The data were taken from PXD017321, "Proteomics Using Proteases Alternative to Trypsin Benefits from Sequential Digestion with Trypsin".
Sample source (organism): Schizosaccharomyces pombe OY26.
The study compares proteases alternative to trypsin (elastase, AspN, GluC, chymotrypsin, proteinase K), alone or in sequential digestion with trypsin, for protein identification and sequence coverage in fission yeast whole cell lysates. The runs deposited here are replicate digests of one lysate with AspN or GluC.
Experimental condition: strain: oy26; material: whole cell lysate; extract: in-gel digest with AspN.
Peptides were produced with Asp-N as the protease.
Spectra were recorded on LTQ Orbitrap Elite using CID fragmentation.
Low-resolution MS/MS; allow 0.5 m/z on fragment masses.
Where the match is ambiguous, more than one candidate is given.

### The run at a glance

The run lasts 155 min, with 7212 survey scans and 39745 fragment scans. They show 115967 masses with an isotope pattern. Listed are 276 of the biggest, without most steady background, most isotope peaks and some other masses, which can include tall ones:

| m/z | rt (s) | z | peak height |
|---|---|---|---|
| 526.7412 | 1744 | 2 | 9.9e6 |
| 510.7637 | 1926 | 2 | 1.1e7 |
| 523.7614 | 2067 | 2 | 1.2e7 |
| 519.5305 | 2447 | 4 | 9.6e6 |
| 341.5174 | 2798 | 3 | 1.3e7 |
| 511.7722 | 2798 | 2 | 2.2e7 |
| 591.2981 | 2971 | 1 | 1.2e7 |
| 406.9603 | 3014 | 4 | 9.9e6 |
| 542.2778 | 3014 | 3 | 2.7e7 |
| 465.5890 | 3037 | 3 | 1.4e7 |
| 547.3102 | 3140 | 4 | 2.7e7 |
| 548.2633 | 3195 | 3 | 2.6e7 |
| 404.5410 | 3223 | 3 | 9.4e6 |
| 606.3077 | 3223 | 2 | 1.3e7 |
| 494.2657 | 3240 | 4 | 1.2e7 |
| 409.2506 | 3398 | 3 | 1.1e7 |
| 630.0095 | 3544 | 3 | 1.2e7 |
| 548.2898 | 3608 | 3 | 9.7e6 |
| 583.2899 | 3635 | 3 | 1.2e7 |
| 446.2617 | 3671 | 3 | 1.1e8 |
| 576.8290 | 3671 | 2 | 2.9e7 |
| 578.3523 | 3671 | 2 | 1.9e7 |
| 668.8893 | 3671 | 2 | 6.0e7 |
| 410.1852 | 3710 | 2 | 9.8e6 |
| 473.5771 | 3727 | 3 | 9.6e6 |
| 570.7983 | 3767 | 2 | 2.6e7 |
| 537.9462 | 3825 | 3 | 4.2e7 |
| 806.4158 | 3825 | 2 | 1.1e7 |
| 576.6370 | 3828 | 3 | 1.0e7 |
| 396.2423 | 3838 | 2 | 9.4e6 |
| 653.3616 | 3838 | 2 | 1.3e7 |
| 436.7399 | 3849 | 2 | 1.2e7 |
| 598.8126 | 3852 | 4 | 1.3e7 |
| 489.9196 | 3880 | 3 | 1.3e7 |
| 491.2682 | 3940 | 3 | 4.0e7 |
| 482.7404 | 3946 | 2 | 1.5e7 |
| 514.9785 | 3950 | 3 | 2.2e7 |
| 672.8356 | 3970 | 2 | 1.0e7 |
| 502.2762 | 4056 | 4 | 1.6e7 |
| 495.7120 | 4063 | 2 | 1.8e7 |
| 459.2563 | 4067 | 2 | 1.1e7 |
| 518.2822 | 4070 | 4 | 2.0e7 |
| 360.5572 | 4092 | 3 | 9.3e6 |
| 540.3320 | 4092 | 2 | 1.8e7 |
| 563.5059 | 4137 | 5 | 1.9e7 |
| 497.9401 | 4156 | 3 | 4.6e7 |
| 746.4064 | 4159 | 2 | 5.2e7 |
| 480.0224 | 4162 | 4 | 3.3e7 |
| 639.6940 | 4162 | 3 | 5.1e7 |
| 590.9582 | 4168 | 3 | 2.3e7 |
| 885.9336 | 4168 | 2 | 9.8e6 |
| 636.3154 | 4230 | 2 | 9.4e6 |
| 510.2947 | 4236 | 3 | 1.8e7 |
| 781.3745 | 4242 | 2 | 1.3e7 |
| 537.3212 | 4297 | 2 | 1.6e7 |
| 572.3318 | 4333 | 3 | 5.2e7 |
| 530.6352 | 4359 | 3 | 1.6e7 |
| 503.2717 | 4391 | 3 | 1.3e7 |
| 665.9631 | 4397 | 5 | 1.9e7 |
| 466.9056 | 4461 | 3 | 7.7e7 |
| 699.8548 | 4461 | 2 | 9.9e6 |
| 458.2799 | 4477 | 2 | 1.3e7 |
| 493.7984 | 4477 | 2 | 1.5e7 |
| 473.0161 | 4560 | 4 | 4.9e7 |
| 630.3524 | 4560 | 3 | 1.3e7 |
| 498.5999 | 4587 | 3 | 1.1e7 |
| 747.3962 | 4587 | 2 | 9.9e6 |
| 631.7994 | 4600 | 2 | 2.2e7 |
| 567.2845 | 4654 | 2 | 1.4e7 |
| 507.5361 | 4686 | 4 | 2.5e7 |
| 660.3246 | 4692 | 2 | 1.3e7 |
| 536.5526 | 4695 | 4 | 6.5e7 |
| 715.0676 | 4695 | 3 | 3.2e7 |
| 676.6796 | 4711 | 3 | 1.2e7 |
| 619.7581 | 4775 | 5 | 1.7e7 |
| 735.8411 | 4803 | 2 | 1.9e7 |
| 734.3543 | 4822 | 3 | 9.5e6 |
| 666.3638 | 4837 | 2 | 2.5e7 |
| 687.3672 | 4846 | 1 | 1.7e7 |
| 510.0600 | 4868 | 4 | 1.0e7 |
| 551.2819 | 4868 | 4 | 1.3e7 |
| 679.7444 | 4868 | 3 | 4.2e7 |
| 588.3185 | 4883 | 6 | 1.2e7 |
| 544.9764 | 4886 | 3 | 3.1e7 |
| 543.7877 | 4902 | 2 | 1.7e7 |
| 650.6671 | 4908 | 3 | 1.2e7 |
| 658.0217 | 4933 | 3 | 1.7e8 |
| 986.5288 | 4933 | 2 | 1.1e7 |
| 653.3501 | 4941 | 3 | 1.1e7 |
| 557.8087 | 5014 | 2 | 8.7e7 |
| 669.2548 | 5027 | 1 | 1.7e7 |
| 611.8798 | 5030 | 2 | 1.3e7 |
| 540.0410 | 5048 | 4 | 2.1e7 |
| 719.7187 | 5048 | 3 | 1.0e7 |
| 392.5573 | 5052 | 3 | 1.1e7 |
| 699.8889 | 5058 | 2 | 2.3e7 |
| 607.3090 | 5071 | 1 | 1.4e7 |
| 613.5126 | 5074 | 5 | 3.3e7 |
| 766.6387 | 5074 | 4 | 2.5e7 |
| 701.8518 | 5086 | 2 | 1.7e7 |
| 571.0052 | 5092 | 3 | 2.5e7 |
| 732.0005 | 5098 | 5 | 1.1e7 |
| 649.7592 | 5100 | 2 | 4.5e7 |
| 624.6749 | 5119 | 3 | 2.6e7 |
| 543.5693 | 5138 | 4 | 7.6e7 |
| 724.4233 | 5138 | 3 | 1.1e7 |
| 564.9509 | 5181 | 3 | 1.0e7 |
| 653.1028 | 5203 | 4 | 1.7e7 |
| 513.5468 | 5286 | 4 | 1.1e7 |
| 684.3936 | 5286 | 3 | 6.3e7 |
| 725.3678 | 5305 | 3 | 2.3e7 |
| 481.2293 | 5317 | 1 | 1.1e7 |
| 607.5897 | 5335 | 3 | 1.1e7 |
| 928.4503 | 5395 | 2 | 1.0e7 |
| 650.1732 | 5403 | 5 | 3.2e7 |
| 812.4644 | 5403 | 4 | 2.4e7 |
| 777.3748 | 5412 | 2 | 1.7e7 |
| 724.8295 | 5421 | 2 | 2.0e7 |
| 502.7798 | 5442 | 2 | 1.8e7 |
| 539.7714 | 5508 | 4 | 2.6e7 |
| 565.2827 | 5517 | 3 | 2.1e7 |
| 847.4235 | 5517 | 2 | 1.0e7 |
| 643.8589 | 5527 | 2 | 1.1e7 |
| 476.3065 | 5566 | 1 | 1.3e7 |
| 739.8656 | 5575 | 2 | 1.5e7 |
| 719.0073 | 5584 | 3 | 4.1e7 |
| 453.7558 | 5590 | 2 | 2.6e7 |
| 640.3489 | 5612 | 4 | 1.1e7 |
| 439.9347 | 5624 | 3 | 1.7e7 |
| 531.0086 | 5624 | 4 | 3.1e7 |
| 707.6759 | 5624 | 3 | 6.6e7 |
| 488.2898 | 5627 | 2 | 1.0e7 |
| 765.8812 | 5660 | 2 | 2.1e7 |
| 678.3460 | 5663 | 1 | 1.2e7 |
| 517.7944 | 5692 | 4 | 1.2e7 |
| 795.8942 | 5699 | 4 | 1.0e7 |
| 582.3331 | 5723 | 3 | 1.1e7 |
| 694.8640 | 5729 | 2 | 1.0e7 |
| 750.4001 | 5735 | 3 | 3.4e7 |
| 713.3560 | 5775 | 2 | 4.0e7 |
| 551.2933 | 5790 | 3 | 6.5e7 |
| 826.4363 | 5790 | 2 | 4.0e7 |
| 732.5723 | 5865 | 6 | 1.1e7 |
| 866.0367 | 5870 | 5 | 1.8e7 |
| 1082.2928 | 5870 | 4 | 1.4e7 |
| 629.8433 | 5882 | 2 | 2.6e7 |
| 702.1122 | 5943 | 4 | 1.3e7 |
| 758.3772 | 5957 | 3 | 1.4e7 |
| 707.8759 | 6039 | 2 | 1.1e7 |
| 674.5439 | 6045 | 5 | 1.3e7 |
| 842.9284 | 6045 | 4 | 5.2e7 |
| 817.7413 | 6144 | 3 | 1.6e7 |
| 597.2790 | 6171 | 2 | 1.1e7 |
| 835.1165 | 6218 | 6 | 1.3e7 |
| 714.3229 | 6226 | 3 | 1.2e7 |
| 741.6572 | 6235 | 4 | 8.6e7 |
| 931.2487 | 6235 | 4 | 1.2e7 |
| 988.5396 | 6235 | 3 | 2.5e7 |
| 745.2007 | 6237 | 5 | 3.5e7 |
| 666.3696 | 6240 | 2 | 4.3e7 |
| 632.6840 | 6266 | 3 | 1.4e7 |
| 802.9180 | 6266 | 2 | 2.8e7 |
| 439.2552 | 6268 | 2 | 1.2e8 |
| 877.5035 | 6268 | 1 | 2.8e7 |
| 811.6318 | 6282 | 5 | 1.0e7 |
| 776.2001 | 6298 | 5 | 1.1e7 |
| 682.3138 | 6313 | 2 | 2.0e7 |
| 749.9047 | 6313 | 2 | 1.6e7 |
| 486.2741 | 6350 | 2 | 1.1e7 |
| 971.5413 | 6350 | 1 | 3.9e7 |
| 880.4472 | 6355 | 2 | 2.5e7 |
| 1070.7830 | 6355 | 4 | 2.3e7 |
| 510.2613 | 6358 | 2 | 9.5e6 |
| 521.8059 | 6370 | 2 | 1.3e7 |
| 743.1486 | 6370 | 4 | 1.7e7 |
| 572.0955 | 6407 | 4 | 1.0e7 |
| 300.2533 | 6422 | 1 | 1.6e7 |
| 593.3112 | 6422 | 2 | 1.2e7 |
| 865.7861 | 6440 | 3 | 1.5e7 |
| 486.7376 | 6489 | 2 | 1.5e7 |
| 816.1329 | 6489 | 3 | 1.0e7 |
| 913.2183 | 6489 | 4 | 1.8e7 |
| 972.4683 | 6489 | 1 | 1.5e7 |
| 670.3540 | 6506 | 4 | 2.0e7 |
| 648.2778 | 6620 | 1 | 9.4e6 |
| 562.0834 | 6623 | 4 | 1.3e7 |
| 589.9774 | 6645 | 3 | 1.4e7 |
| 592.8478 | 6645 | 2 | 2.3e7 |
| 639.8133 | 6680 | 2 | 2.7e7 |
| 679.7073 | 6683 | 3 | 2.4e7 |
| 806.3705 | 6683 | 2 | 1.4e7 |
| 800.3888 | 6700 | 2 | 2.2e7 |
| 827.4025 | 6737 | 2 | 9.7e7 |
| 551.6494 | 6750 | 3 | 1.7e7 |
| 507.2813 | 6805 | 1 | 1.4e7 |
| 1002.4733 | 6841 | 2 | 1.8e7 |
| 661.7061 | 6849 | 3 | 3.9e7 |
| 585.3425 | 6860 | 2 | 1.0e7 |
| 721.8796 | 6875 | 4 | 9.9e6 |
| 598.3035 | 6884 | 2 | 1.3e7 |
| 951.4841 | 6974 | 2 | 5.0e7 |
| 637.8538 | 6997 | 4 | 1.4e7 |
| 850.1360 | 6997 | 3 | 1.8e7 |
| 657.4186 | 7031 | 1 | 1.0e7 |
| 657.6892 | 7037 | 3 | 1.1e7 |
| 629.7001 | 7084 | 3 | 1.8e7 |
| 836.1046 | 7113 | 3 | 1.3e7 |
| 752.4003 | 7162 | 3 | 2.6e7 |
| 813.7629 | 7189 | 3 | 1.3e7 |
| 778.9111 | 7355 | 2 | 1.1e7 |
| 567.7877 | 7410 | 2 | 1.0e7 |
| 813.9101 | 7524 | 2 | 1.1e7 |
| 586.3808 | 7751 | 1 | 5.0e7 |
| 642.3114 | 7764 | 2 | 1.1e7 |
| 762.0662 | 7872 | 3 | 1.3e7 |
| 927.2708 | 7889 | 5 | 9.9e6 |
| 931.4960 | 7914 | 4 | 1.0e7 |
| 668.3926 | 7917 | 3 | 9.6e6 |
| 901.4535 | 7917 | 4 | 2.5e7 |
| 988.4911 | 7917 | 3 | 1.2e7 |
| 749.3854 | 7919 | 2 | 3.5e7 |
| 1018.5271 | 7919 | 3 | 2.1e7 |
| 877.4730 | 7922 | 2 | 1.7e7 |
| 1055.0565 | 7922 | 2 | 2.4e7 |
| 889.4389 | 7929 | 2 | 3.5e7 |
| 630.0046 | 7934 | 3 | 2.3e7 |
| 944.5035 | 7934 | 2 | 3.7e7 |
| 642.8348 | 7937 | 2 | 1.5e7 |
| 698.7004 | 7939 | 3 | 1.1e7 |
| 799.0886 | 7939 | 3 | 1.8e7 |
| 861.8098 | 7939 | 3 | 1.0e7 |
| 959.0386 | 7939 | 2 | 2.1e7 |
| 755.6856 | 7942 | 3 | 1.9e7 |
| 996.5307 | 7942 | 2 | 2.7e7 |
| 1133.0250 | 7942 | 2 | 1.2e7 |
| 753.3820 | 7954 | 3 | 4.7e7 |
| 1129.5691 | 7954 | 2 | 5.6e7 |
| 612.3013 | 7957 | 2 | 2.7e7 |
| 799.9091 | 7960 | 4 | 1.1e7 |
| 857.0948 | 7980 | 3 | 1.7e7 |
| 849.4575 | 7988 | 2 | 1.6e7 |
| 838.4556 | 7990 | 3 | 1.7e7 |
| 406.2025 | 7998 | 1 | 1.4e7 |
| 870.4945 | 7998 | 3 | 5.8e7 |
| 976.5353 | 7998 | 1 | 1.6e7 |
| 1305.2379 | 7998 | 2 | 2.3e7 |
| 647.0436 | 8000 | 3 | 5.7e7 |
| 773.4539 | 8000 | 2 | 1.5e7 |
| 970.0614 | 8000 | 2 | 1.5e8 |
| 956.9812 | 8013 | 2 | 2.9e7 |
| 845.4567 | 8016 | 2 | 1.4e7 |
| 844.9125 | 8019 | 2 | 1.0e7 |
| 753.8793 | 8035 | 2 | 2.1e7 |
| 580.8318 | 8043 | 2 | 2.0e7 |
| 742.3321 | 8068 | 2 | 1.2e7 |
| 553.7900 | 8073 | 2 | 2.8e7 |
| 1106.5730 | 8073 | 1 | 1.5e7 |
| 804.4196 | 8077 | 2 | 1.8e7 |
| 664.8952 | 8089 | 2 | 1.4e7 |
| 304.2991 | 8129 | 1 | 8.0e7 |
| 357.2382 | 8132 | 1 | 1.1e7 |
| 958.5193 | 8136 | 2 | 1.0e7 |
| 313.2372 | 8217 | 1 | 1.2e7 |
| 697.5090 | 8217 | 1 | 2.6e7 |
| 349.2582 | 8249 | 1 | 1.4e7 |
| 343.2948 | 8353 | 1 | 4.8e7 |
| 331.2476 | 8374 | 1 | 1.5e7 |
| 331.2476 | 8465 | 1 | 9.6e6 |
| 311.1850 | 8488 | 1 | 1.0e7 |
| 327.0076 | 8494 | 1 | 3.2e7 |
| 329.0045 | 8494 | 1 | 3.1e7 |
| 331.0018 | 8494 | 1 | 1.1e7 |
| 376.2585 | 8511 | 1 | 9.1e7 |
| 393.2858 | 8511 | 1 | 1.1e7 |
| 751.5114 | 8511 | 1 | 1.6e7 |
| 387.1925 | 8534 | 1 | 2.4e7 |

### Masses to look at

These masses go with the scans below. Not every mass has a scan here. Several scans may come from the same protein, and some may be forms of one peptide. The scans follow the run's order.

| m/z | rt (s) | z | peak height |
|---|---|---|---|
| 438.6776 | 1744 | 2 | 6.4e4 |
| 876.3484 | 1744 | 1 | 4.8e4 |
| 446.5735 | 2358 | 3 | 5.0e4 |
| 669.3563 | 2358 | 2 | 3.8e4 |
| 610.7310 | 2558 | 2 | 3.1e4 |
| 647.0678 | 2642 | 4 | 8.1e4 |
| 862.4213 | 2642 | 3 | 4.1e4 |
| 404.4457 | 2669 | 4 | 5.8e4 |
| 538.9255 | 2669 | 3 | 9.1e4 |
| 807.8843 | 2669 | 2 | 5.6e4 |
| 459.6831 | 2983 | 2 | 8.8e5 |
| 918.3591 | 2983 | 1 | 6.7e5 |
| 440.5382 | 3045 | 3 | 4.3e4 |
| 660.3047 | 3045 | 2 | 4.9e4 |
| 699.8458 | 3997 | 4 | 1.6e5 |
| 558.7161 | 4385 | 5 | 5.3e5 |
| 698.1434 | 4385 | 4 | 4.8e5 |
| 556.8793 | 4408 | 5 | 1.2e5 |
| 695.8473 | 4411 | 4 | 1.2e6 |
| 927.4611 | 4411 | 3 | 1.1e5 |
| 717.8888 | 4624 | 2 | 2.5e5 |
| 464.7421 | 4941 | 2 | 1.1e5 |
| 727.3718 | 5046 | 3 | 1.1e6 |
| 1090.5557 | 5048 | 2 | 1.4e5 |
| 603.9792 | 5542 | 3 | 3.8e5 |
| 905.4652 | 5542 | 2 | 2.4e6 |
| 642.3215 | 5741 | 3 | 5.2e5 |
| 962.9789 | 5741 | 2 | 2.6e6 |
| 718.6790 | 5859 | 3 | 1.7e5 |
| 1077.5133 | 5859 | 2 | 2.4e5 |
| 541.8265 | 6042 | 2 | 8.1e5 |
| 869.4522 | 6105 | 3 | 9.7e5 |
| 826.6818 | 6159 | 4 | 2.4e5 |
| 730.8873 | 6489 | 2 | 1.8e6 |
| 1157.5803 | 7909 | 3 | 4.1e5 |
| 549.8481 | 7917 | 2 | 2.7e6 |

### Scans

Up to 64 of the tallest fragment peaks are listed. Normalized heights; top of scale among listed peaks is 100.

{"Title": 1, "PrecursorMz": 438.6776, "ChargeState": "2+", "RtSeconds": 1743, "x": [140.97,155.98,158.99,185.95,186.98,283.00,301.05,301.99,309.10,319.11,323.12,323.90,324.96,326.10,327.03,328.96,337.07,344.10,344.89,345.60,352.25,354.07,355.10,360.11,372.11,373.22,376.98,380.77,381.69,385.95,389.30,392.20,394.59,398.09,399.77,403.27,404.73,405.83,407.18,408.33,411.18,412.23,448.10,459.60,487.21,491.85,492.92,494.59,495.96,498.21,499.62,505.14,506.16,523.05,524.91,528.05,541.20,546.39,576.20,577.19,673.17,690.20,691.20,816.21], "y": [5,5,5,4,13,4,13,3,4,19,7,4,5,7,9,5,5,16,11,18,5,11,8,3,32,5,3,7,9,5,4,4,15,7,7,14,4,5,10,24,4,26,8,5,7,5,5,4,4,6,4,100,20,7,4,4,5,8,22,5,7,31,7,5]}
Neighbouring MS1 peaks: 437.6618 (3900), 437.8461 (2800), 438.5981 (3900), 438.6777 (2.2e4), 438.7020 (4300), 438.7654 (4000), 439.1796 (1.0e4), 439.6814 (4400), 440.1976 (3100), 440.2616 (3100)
Peptide: ADNAGEYH
Posterior probability: 0.99
From: Plasma membrane ATPase 1 (pma1, P09627)
Matched peaks:
y4: 505.14
b4: 372.11
y6: 690.20
y5: 576.20
y4 isotope: 506.16
y2: 319.11
y6++: 345.60
a4: 344.10
y7++: 403.27
b3: 301.05
b2: 186.98
b4-H2O: 354.07
y3: 448.10
y6 isotope: 691.20
y4-H2O: 487.21
y6-NH3: 673.17
b6-NH3: 541.20
b4 isotope: 373.22
a2: 158.99
y5 isotope: 577.19
y1: 155.98
b3-H2O: 283.00
b5-H2O: 411.18

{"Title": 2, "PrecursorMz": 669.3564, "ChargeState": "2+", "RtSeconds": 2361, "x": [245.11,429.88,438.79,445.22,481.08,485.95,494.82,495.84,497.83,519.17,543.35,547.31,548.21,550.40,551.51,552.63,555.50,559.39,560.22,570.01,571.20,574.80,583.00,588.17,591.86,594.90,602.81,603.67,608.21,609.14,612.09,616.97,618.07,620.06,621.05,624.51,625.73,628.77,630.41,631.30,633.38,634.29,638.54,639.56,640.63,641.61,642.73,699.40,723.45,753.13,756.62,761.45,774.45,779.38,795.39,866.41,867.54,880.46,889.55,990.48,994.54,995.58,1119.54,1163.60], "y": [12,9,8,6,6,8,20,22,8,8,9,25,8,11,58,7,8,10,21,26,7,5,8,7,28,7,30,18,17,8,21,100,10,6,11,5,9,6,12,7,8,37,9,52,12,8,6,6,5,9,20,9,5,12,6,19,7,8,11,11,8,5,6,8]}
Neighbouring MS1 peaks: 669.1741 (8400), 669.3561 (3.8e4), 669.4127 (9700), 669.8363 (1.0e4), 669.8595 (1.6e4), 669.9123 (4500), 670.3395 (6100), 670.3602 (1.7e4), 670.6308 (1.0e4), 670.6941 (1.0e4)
Peptide: DEVKARYKEIS
Posterior probability: 0.99
From: Glucosidase 2 subunit beta (gtb1, Q9USH8)
Matched peaks:
b10++: 616.97
b9-H2O++: 551.51
y5: 639.56
y10-H2O++: 602.81
y9++: 547.31
b8++: 495.84
y10++: 612.09
y7: 866.41
y5 isotope: 640.63
b2: 245.11
b8: 990.48
b5: 543.35
y8++: 497.83
y8: 994.54
y7 isotope: 867.54
b9: 1119.54
y6: 795.39
b6: 699.40
y8 isotope: 995.58

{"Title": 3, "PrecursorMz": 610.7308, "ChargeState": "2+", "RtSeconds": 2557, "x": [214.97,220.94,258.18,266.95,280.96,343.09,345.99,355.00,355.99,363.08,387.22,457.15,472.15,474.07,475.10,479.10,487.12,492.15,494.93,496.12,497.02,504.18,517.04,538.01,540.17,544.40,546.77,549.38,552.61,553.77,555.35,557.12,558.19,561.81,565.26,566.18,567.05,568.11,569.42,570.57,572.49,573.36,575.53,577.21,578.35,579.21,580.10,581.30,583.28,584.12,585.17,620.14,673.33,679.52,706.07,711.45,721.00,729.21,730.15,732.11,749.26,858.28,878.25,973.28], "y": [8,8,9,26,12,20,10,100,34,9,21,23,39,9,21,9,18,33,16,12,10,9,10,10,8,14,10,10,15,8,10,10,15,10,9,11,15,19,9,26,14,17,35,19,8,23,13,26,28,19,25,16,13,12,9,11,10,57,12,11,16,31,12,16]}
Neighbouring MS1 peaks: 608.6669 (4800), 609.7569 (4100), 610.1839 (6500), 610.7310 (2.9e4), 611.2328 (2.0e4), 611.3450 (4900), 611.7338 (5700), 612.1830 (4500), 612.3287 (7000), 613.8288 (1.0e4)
Peptide: DVQEEQEDND
Posterior probability: 0.99
From: Plasma membrane ATPase 1 (pma1, P09627)
Matched peaks:
b6: 729.21
b4: 472.15
y4: 492.15
b7: 858.28
y4-NH3: 475.10
b3: 343.09
y6: 749.26
y5: 620.14
b8: 973.28
b6 isotope: 730.15
y7: 878.25
y3-NH3: 345.99
y3: 363.08
y4-H2O: 474.07
b2: 214.97

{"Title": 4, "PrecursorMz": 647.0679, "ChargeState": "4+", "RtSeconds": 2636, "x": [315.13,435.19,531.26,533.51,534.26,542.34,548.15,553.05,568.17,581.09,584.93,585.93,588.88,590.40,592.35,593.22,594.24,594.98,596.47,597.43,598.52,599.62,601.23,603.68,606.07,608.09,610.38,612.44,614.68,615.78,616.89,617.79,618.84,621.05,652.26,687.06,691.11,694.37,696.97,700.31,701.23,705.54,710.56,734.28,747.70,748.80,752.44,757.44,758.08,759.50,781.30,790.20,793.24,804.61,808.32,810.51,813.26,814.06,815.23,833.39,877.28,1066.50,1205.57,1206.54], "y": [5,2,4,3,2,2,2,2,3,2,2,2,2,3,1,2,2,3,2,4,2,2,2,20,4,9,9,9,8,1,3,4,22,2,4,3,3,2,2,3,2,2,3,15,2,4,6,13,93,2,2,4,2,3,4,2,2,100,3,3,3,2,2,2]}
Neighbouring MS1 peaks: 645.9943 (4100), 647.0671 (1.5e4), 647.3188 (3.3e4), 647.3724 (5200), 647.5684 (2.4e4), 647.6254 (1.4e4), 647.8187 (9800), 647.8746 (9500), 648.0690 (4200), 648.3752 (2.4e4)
Peptide: DAEKHAPEQQAPPPQQPAHAAAPAQ
Posterior probability: 0.99
From: Plasma membrane ATPase 1 (pma1, P09627)
Matched peaks:
b24+++: 814.06
b22+++: 758.08
b11++: 603.68
b21+++: 734.28
y22+++: 757.44
y3: 315.13
b14++: 748.80
b6: 652.26
y9: 833.39
b13++: 700.31
b11: 1205.57
b11 isotope: 1206.54

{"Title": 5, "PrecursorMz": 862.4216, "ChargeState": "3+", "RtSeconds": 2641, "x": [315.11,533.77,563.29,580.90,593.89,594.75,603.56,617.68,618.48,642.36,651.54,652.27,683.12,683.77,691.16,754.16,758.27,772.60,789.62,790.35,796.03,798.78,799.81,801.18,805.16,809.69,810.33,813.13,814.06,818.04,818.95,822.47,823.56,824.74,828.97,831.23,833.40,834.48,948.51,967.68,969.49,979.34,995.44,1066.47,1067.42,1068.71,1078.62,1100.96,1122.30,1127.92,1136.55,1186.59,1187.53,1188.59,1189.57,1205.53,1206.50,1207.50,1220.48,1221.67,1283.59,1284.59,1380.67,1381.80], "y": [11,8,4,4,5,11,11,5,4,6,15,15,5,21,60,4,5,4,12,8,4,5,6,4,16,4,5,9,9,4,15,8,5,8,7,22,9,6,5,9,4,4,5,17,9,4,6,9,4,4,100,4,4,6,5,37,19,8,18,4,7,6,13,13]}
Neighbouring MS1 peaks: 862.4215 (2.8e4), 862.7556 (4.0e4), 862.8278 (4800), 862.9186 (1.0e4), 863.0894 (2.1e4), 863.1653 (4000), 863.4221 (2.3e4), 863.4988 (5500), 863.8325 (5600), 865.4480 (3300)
Same neutral mass as scan 4, in a different charge state and at about the same time. Shared peaks include that scan's b6, b11, b11++, b24+++, y3 and y9.
Peptide: DAEKHAPEQQAPPPQQPAHAAAPAQ
Posterior probability: 0.90
From: Plasma membrane ATPase 1 (pma1, P09627)
Matched peaks:
y14++: 691.16
b11: 1205.53
b11 isotope: 1206.50
b24++: 1220.48
b6: 652.27
b12++: 651.54
y14: 1380.67
y14 isotope: 1381.80
y3: 315.11
b11++: 603.56
y9: 833.40
b24+++: 814.06
b15++: 813.13
y19++: 967.68
b21++: 1100.96
y13: 1283.59
b11-NH3: 1188.59
y9 isotope: 834.48
y13++: 642.36
b11-NH3 isotope: 1189.57
y12++: 593.89
b11-H2O: 1187.53
y12: 1186.59
b5-H2O: 563.29

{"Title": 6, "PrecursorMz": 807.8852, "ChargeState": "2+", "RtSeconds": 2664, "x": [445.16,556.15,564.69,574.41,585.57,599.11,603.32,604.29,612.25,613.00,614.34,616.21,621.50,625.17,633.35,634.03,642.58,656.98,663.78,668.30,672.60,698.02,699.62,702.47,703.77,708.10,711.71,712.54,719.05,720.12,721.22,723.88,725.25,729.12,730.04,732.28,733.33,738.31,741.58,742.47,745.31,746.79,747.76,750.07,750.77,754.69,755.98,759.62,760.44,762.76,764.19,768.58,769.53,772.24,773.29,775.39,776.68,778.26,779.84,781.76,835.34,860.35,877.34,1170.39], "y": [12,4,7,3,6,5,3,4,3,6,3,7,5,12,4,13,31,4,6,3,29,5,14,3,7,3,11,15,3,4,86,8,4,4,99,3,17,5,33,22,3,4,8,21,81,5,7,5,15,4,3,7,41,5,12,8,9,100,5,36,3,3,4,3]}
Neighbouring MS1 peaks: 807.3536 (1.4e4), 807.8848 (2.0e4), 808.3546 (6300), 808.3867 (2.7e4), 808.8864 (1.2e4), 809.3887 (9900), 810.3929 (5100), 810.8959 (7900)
Peptide: DSESYRRFEAAQR
Posterior probability: 0.99
From: Glucosidase 2 subunit beta (gtb1, Q9USH8)
Matched peaks:
y6: 721.22
y12++: 750.77
y12-H2O++: 741.58
y10++: 642.58
y4: 445.16
b6: 738.31
b9: 1170.39
y5: 574.41

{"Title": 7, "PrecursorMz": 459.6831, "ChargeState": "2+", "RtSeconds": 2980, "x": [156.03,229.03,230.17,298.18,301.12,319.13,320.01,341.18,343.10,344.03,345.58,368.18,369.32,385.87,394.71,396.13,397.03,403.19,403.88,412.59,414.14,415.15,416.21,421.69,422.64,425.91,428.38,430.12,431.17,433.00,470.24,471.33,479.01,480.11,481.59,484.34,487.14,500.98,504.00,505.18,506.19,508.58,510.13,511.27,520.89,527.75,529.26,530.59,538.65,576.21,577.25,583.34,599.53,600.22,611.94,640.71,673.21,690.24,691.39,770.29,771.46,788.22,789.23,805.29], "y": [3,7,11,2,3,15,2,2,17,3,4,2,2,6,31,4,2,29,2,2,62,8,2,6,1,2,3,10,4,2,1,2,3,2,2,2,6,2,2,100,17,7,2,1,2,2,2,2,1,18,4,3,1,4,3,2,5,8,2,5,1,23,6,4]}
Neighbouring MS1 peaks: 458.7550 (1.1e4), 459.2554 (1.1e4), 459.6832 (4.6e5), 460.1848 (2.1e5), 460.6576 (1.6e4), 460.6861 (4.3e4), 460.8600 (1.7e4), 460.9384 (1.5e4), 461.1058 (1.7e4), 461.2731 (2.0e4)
Compared with scan 1, the neutral mass is about 42.01 Da heavier. Recurring here: scan 1's y1, y2, y4, y5, y6, y6++ and y7++. Moved by the same mass: scan 1's b2 to 229.03, b3 to 343.10, b4 to 414.14.
Peptide: (ac)-ADNAGEYH
Posterior probability: 0.99
From: Plasma membrane ATPase 1 (pma1, P09627)
Matched peaks:
y4: 505.18
b4: 414.14
y7++: 403.19
y7-NH3: 788.22
y5: 576.21
y4 isotope: 506.19
b3: 343.10
y2: 319.13
y3-H2O: 430.12
y6: 690.24
b4 isotope: 415.15
b2: 229.03
y4-H2O: 487.14
y7-NH3 isotope: 789.23
y6-NH3: 673.21
b6: 600.22
y5 isotope: 577.25
y6++: 345.58
b4-H2O: 396.13
y7: 805.29
y1: 156.03
y2-H2O: 301.12
y6 isotope: 691.39

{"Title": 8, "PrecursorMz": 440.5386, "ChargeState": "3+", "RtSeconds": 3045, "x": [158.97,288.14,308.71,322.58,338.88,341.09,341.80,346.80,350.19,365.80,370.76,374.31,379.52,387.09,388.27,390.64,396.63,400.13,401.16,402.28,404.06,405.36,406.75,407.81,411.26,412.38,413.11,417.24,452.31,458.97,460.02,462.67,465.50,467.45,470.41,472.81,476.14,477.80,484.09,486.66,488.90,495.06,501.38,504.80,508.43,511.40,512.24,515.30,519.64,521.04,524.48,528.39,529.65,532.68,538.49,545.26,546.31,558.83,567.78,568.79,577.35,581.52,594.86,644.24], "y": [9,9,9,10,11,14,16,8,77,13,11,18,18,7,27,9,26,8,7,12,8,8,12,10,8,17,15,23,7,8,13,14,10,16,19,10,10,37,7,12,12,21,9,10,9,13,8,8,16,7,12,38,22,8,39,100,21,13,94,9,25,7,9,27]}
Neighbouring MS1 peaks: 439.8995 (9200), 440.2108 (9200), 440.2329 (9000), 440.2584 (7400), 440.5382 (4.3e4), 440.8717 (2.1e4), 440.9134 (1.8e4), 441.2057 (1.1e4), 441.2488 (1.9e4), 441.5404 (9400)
Peptide: DERNEMQERL
Posterior probability: 0.99
From: Glucosidase 2 subunit beta (gtb1, Q9USH8)
Matched peaks:
y4: 545.26
y8++: 538.49
b5: 644.24
b6++: 388.27
y3: 417.24
y4 isotope: 546.31
y5++: 338.88
b5++: 322.58
b9++: 594.86
y2: 288.14
b4: 515.30
b7++: 452.31

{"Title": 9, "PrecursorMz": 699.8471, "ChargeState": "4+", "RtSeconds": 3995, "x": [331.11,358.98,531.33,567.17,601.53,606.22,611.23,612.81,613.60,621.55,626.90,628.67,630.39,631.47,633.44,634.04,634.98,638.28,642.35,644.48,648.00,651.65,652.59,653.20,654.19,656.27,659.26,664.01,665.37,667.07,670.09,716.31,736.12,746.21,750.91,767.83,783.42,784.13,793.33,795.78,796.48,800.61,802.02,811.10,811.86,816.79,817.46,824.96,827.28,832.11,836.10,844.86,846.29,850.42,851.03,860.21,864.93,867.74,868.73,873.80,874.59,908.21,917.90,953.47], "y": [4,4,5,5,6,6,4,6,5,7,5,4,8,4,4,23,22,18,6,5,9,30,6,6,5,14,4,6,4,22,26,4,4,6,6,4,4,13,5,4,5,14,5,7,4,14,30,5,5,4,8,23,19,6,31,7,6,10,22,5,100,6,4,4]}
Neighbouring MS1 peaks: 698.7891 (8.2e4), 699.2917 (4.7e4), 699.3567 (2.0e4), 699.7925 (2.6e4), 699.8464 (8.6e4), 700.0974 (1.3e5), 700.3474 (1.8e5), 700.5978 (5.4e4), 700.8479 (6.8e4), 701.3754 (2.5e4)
Peptide: DKHYGDPTFASSGVKRGEGLM(ox)VVTATG
Posterior probability: 0.95
From: Plasma membrane ATPase 1 (pma1, P09627)
Matched peaks:
y18++: 868.73
b23+++: 816.79
b6: 716.31

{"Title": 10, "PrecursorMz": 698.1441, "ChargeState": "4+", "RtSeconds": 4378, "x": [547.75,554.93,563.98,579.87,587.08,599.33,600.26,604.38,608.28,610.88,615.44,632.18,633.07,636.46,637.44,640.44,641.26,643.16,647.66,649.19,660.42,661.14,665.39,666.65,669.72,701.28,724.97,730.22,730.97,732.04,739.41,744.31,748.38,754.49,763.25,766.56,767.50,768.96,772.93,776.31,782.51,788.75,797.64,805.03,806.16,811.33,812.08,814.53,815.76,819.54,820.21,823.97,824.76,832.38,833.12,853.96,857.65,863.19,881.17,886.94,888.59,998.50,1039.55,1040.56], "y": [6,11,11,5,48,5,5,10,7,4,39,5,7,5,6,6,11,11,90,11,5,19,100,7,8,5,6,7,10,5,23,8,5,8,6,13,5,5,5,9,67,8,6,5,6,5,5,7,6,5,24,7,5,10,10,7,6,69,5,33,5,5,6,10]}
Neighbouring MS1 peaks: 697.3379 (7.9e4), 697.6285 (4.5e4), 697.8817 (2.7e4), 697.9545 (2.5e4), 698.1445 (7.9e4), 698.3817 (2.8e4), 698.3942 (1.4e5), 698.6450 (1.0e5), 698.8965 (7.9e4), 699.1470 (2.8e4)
Peptide: DELKKSLALKAVVIREGQVHELEAN
Posterior probability: 0.85
Could also be: WAETKKAYIEANKLLGDIIKVTPTS (0.15)
Another sequence also explains some of the peaks.
From: Plasma membrane ATPase 1 (pma1, P09627)
Matched peaks, assuming the first:
b23+++: 863.19
b21+++: 782.51
b24+++: 886.94
y11++: 641.26
b10++: 563.98
b12++: 649.19
y15++: 832.38
b7: 814.53
y7: 811.33
b9: 998.50

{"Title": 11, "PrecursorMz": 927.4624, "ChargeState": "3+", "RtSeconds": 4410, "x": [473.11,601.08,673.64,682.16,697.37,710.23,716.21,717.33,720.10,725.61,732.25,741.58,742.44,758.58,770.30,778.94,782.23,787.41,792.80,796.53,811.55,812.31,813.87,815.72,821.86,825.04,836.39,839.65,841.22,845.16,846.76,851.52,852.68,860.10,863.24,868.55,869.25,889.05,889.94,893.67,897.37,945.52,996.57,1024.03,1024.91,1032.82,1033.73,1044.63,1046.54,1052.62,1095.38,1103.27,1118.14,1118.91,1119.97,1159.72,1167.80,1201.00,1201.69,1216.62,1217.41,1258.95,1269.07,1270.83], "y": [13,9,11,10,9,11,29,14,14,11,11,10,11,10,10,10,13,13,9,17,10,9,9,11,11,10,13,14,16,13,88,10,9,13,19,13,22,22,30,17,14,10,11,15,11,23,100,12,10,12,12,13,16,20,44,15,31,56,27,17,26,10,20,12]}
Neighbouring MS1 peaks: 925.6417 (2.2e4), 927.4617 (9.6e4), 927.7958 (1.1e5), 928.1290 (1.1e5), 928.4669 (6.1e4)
Peptide: DKHYGDPTFASSGVKRGEGLMVVTATG
Posterior probability: 0.90
From: Plasma membrane ATPase 1 (pma1, P09627)
Matched peaks:
y25+++: 846.76
y24++: 1201.00
b6: 716.21
y25++: 1269.07
b23++: 1216.62
b8-NH3: 897.37
b6 isotope: 717.33
y17++: 825.04

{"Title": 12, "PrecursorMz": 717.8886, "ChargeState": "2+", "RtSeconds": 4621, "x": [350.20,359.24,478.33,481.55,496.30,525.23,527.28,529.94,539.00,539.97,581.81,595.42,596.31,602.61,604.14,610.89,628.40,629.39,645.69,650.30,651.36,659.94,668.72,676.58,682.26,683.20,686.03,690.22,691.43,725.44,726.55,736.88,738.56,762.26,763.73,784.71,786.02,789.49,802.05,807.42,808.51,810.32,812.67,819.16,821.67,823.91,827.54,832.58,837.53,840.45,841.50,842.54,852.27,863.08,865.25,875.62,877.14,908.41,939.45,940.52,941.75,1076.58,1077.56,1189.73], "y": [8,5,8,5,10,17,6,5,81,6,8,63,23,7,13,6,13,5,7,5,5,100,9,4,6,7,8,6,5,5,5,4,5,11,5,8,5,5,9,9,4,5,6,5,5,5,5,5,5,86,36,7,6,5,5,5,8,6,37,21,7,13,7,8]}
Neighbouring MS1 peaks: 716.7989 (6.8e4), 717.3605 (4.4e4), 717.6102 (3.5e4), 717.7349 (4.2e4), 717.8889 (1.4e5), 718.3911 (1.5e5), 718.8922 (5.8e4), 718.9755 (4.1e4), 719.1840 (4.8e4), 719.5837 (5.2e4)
Peptide: DGRVVTPDVHLQV
Posterior probability: 0.99
From: Plasma membrane ATPase 1 (pma1, P09627)
Matched peaks:
b8: 840.45
b10++: 539.00
y5: 595.42
b9: 939.45
b8 isotope: 841.50
y5 isotope: 596.31
b9 isotope: 940.52
b6: 628.40
b10: 1076.58
y4: 496.30
y7: 807.42
y4-H2O: 478.33
b11: 1189.73
b10 isotope: 1077.56
y8: 908.41
b5: 527.28
b6 isotope: 629.39
y3: 359.24
b7: 725.44
y7-H2O: 789.49
y7 isotope: 808.51

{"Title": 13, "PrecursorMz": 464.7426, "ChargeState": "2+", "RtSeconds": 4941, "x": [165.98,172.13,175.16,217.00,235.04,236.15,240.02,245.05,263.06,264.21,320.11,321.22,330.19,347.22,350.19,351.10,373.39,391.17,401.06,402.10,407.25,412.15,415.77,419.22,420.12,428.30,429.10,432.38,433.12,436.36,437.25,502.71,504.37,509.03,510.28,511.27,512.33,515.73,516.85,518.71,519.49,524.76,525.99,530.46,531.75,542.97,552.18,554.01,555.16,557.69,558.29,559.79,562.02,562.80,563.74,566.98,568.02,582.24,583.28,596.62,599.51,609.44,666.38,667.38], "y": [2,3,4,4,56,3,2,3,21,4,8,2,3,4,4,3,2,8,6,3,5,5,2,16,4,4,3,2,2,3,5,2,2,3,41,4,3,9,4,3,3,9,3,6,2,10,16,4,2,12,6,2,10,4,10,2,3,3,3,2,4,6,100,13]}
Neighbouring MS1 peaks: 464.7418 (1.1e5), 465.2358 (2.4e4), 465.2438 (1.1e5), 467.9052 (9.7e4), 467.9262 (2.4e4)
Peptide: DFGVYSLK
Posterior probability: 0.99
From: E3 ubiquitin-protein ligase ubr11 (ubr11, O13731)
Matched peaks:
y6: 666.38
a2: 235.04
y4: 510.28
b2: 263.06
b4: 419.22
y6 isotope: 667.38
b3: 320.11
y5: 609.44
b4 isotope: 420.12
y4 isotope: 511.27
y3: 347.22
b2-H2O: 245.05
b5: 582.24
y3-NH3: 330.19

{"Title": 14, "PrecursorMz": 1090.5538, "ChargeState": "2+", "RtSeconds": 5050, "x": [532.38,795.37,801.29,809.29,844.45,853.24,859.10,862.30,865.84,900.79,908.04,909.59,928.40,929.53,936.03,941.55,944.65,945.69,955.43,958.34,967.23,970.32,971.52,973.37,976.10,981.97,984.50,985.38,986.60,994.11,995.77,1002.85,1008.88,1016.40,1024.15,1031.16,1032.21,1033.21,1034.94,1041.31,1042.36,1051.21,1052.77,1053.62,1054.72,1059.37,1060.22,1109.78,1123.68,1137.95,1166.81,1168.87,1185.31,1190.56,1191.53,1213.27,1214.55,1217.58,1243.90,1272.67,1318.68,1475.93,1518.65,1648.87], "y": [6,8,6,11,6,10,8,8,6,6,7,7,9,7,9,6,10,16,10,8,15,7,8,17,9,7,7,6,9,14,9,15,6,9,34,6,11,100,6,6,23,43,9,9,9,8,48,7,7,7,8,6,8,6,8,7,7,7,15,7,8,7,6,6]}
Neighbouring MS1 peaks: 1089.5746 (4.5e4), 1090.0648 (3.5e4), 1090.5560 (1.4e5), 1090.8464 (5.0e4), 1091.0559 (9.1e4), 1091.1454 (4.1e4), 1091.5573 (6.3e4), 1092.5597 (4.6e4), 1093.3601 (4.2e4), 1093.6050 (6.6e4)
Peptide: DPTFASSGVKRGEGLMVVTATG
Posterior probability: 0.90
From: Plasma membrane ATPase 1 (pma1, P09627)
Matched peaks:
y21++: 1033.21
y21-H2O++: 1024.15
b10-NH3: 973.37
b19++: 967.23
b20++: 1002.85
y11-H2O: 1016.40
b9: 862.30
y13: 1318.68
y20++: 984.50
y17: 1648.87
y12: 1190.56
b5: 532.38
b9-H2O: 844.45

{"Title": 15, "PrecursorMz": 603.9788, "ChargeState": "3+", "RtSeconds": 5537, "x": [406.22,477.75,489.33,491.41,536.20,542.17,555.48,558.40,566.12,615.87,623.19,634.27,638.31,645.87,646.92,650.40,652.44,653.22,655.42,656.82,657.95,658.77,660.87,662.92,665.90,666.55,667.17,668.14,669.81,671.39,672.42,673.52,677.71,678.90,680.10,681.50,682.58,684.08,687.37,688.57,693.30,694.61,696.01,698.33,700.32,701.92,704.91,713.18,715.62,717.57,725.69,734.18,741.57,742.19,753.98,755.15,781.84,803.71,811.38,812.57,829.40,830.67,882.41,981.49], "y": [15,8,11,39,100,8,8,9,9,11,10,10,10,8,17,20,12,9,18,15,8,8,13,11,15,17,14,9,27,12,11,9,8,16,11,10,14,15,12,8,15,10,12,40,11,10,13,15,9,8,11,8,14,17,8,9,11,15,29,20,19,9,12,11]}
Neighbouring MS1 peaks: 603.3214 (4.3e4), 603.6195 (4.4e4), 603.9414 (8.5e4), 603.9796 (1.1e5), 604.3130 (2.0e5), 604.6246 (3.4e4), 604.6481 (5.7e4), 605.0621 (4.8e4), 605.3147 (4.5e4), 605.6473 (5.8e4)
Peptide: DAPAAGEAKAVPEELLQT
Posterior probability: 0.90
From: Plasma membrane ATPase 1 (pma1, P09627)
Matched peaks:
b11++: 491.41
b9 or y7-H2O: 811.38
y7: 829.40
b9++: 406.22
b10: 882.41
b11: 981.49

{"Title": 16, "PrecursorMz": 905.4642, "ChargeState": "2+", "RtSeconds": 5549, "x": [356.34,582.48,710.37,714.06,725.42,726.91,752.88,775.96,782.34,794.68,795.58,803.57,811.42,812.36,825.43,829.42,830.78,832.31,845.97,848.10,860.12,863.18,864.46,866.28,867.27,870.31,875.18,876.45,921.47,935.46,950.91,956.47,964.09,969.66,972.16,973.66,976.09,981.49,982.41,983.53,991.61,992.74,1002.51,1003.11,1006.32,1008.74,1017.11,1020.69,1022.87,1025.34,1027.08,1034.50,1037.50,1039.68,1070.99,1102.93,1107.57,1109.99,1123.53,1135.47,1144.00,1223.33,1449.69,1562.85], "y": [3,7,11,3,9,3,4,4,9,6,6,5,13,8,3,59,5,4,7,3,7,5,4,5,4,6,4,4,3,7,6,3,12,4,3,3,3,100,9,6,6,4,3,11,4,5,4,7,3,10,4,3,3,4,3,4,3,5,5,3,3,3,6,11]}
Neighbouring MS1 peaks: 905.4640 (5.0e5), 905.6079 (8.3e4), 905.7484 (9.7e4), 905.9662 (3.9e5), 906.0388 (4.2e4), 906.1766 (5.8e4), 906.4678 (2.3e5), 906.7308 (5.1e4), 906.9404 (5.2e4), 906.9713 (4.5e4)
Peptide: DAPAAGEAKAVPEELLQT
Posterior probability: 0.90
From: Plasma membrane ATPase 1 (pma1, P09627)
Matched peaks:
b11: 981.49
y7: 829.42
b9: 811.42
b16: 1562.85
b16++: 782.34
b11 isotope: 982.41
b15++: 725.42
b15: 1449.69
b10-H2O: 864.46
y17++: 848.10

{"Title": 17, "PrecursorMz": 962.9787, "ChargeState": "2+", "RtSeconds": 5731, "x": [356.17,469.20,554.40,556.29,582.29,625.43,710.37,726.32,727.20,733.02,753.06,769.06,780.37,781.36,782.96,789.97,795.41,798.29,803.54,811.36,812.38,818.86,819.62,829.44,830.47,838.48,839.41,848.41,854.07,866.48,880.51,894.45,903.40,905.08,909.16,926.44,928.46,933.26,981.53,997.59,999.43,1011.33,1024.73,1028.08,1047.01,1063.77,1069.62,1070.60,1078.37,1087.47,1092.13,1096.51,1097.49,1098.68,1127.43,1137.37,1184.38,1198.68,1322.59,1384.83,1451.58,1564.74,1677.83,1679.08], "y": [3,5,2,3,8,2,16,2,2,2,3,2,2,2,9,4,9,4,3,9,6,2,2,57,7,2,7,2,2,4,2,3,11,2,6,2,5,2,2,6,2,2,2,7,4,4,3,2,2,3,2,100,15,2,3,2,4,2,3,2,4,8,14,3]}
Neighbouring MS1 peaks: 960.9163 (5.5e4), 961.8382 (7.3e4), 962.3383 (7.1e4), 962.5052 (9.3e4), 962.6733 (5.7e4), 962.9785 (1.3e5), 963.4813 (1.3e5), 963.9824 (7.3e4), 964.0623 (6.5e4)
Compared with scan 15, this peptide measures about 115.03 Da heavier. The peaks in common include scan 15's y7. Shifted by that mass: that scan's b10 to 997.59 (b11 here), b11 to 1096.51 (b12 here).
Peptide: DDAPAAGEAKAVPEELLQT
Posterior probability: 0.99
From: Plasma membrane ATPase 1 (pma1, P09627)
Matched peaks:
b12: 1096.51
y7: 829.44
b12 isotope: 1097.49
b17: 1677.83
b18++: 903.40
b16++: 782.96
y7-H2O: 811.36
b16: 1564.74
y7 isotope: 830.47
b11: 997.59
y8: 928.46
b15: 1451.58
b9: 798.29
b14: 1322.59
b10: 926.44
y9: 999.43
b15++: 726.32
y9-H2O: 981.53
b9-H2O: 780.37

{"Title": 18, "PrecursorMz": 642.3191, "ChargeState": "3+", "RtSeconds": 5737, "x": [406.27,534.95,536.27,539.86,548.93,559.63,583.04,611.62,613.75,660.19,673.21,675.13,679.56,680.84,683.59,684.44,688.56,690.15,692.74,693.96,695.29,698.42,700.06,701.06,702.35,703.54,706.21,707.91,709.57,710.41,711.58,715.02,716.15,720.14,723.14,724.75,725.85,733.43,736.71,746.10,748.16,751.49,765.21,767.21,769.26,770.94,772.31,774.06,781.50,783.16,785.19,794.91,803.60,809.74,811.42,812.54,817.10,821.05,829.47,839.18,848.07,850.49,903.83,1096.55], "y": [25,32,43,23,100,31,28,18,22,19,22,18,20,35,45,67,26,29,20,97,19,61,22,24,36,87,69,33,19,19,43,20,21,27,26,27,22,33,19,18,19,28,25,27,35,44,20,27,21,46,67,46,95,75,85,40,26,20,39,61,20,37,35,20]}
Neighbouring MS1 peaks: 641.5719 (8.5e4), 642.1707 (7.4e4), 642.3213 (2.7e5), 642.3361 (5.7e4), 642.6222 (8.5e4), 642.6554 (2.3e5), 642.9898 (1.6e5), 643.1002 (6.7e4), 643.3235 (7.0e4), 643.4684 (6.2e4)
The same neutral mass as scan 17, in a different charge state and at about the same time. Recurring here: that scan's b12, b16++, b18++ and y7.
Peptide: DDAPAAGEAKAVPEELLQT
Posterior probability: 0.90
From: Plasma membrane ATPase 1 (pma1, P09627)
Matched peaks:
b12++: 548.93
b16++: 783.16
y7: 829.47
b18++: 903.83
b16-H2O++: 774.06
b12-H2O++: 539.86
y17++: 848.07
y13++: 692.74
b12: 1096.55

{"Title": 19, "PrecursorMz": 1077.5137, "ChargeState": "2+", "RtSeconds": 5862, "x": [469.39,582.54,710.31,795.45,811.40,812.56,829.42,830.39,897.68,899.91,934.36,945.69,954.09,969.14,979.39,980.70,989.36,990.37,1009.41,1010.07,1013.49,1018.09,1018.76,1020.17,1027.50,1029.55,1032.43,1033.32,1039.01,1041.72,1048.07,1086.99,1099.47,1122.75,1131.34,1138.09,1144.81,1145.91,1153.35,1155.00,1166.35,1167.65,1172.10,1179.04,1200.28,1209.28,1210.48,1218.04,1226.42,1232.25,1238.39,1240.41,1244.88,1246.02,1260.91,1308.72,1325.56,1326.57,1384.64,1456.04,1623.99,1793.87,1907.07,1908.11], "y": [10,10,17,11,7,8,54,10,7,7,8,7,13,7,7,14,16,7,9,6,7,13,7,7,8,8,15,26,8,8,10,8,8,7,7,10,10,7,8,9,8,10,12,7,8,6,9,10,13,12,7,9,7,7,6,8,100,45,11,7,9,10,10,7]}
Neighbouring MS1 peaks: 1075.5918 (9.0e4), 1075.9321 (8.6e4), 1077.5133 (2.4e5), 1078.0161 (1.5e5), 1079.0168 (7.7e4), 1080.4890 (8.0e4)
Against scan 17, the neutral mass is about 229.07 Da heavier. Shared peaks include that scan's y7. Shifted by that mass: scan 17's b9 to 1027.50 (b11 here), b11 to 1226.42 (b13 here), b12 to 1325.56 (b14 here), b16 to 1793.87 (b18 here), b17 to 1907.07 (b19 here).
Peptide: DNDDAPAAGEAKAVPEELLQT
Posterior probability: 0.99
From: Plasma membrane ATPase 1 (pma1, P09627)
Matched peaks:
b14: 1325.56
y7: 829.42
b14 isotope: 1326.57
b20++: 1018.09
b13: 1226.42
b19++ or y19-H2O++: 954.09
y13: 1384.64
b18: 1793.87
b19: 1907.07
y7 isotope: 830.39
b11-H2O: 1009.41
y16: 1623.99
b11: 1027.50
b14-NH3: 1308.72
y7-H2O: 811.40
b19 isotope: 1908.11
y20++: 1020.17
b13-NH3: 1209.28

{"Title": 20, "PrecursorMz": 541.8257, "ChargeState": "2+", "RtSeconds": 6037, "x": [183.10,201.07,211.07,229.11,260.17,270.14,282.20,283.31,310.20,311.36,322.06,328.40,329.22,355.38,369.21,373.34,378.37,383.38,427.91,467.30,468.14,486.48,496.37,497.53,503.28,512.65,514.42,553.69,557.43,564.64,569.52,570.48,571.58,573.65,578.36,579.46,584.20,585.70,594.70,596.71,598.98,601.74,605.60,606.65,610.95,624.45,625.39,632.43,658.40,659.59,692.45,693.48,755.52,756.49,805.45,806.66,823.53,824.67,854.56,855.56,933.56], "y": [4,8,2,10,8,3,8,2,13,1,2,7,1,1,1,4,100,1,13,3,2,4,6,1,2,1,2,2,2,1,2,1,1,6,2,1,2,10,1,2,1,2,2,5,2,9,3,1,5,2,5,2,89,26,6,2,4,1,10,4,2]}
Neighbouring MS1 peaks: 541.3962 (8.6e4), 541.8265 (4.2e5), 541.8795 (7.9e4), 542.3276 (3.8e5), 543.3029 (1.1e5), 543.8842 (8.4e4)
Peptide: EVVPGDILKL
Posterior probability: 0.99
From: Plasma membrane ATPase 1 (pma1, P09627)
Matched peaks:
y7++: 378.37
y7: 755.52
y7 isotope: 756.49
y8++: 427.91
b3-H2O: 310.20
b2: 229.11
y8: 854.56
a2: 201.07
y2: 260.17
b3: 328.40
b8-H2O: 805.45
y6: 658.40
b7-H2O: 692.45
y4: 486.48
b8: 823.53
y3: 373.34
y8 isotope: 855.56
y6 isotope: 659.59
b7-H2O isotope: 693.48
b8 isotope: 824.67

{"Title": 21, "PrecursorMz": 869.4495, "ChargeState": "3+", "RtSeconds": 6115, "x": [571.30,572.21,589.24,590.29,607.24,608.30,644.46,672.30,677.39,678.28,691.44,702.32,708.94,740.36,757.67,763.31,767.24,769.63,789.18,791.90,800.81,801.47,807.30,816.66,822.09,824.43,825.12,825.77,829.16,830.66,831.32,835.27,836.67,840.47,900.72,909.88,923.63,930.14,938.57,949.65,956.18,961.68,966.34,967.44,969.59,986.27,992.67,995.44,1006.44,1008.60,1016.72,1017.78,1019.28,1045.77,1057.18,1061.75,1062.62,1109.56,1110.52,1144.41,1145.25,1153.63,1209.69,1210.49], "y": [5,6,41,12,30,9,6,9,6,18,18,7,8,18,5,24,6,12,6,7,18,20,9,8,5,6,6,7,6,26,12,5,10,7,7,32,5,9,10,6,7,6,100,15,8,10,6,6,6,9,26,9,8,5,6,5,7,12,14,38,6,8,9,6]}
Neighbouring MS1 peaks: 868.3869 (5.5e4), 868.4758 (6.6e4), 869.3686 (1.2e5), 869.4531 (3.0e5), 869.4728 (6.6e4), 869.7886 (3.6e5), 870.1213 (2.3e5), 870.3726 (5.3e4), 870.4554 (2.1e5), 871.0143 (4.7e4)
Peptide: DGRVVTPDVHLQVDQSAITGESLAV
Posterior probability: 0.90
From: Plasma membrane ATPase 1 (pma1, P09627)
Matched peaks:
b18++: 966.34
b17++: 909.88
b19++: 1016.72
b15++ or b24+++: 830.66
b21+++: 740.36
b19+++: 678.28
y24+++: 831.32
b21++: 1109.56
b23++: 1209.69
b13++: 708.94
b8: 840.47

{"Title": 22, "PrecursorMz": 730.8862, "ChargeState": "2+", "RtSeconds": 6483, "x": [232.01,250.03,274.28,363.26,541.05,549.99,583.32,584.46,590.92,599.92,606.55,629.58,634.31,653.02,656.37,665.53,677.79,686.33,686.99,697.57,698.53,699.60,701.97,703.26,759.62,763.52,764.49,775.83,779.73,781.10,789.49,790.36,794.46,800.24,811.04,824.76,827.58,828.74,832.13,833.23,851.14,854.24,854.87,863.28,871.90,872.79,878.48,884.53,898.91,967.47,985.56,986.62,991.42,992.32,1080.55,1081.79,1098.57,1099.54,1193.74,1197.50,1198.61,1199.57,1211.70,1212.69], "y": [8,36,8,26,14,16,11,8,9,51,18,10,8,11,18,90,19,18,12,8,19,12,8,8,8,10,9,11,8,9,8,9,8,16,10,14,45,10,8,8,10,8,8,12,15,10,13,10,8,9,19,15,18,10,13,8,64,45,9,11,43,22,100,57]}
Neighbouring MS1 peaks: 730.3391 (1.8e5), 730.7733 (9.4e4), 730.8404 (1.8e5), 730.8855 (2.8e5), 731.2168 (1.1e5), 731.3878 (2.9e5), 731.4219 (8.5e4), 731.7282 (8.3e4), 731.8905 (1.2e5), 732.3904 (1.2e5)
Peptide: DILKLDEGTIIC(cam)A
Posterior probability: 0.99
From: Plasma membrane ATPase 1 (pma1, P09627)
Matched peaks:
b11: 1211.70
b10: 1098.57
b11 isotope: 1212.69
b7: 827.58
b10 isotope: 1099.54
y2: 250.03
y3: 363.26
b9: 985.56
b6: 698.53
y9: 991.42
b9 isotope: 986.62
b10-H2O: 1080.55
y8: 878.48
b5: 583.32
b8: 884.53
y9 isotope: 992.32
b7 isotope: 828.74
y7: 763.52
b11-H2O: 1193.74
b9-H2O: 967.47
y6: 634.31
y2-H2O: 232.01

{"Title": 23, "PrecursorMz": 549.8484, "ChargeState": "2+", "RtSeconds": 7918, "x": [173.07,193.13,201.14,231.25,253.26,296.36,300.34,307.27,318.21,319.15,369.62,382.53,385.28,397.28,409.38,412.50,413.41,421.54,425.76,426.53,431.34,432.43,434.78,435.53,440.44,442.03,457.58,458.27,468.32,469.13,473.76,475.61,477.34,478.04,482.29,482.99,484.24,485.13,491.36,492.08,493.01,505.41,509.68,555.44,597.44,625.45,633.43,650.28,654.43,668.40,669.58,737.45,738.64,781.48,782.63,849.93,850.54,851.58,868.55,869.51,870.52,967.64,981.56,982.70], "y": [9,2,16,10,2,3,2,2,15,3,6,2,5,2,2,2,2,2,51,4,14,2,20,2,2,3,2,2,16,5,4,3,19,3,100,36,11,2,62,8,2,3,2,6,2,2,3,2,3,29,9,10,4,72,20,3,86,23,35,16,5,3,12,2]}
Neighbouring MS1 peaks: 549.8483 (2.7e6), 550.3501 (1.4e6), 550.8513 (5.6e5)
Peptide: DLRVALLSLV
Posterior probability: 0.99
From: Glucosidase 2 subunit beta (gtb1, Q9USH8)
Matched peaks:
b8-H2O: 850.54
b7: 781.48
b9++: 491.36
b8: 868.55
b6: 668.40
b8-H2O isotope: 851.58
b8++: 434.78
b7 isotope: 782.63
b8 isotope: 869.51
a2: 201.14
y3: 318.21
y4: 431.34
b9: 981.56
b4: 484.24
y2: 231.25
b6 isotope: 669.58
b5: 555.44
b3: 385.28
y4 isotope: 432.43
b4 isotope: 485.13
b9 isotope: 982.70
y6-H2O: 597.44

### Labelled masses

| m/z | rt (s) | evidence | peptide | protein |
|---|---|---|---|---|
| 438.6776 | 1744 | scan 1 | ADNAGEYH | pma1 |
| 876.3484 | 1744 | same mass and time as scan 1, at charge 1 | ADNAGEYH | pma1 |
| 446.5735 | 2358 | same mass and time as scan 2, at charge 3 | DEVKARYKEIS | gtb1 |
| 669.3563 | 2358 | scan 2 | DEVKARYKEIS | gtb1 |
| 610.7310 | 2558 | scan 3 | DVQEEQEDND | pma1 |
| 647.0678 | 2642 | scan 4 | DAEKHAPEQQAPPPQQPAHAAAPAQ | pma1 |
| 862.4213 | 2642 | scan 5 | DAEKHAPEQQAPPPQQPAHAAAPAQ | pma1 |
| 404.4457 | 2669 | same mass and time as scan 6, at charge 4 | DSESYRRFEAAQR | gtb1 |
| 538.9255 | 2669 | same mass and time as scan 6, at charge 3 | DSESYRRFEAAQR | gtb1 |
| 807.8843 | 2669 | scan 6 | DSESYRRFEAAQR | gtb1 |
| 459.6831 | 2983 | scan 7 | (ac)-ADNAGEYH | pma1 |
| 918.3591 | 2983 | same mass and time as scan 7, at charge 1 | (ac)-ADNAGEYH | pma1 |
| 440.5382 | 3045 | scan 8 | DERNEMQERL | gtb1 |
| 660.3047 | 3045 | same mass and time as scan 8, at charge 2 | DERNEMQERL | gtb1 |
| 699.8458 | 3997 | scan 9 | DKHYGDPTFASSGVKRGEGLM(ox)VVTATG | pma1 |
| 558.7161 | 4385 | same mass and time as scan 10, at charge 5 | DELKKSLALKAVVIREGQVHELEAN | pma1 |
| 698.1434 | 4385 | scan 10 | DELKKSLALKAVVIREGQVHELEAN | pma1 |
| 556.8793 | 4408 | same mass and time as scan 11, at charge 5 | DKHYGDPTFASSGVKRGEGLMVVTATG | pma1 |
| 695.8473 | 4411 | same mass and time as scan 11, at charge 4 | DKHYGDPTFASSGVKRGEGLMVVTATG | pma1 |
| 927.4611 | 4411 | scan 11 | DKHYGDPTFASSGVKRGEGLMVVTATG | pma1 |
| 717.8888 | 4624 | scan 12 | DGRVVTPDVHLQV | pma1 |
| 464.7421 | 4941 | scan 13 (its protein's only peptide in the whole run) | DFGVYSLK | ubr11 (rests on one peptide) |
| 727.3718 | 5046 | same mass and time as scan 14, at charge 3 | DPTFASSGVKRGEGLMVVTATG | pma1 |
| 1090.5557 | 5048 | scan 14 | DPTFASSGVKRGEGLMVVTATG | pma1 |
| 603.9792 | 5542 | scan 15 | DAPAAGEAKAVPEELLQT | pma1 |
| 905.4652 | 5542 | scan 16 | DAPAAGEAKAVPEELLQT | pma1 |
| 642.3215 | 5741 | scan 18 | DDAPAAGEAKAVPEELLQT | pma1 |
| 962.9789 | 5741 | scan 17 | DDAPAAGEAKAVPEELLQT | pma1 |
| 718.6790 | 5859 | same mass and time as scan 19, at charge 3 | DNDDAPAAGEAKAVPEELLQT | pma1 |
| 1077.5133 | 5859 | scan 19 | DNDDAPAAGEAKAVPEELLQT | pma1 |
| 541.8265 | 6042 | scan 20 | EVVPGDILKL | pma1 |
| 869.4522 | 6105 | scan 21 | DGRVVTPDVHLQVDQSAITGESLAV | pma1 |
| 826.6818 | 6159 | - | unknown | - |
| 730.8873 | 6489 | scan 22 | DILKLDEGTIIC(cam)A | pma1 |
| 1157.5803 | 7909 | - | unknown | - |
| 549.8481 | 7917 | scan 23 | DLRVALLSLV | gtb1 |

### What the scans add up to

- Scans 1, 3, 4, 5, 7, 9, 10, 11, 12, 14, 15, 16, 17, 18, 19, 20, 21 and 22: 13 peptides of Plasma membrane ATPase 1 (pma1, P09627). These scans cover residues 2-34, 53-80 and 168-262 of its 919 residues.
- Scans 2, 6, 8 and 23: 4 peptides of Glucosidase 2 subunit beta (gtb1, Q9USH8). These scans cover residues 160-170, 208-227 and 336-348 of its 506 residues.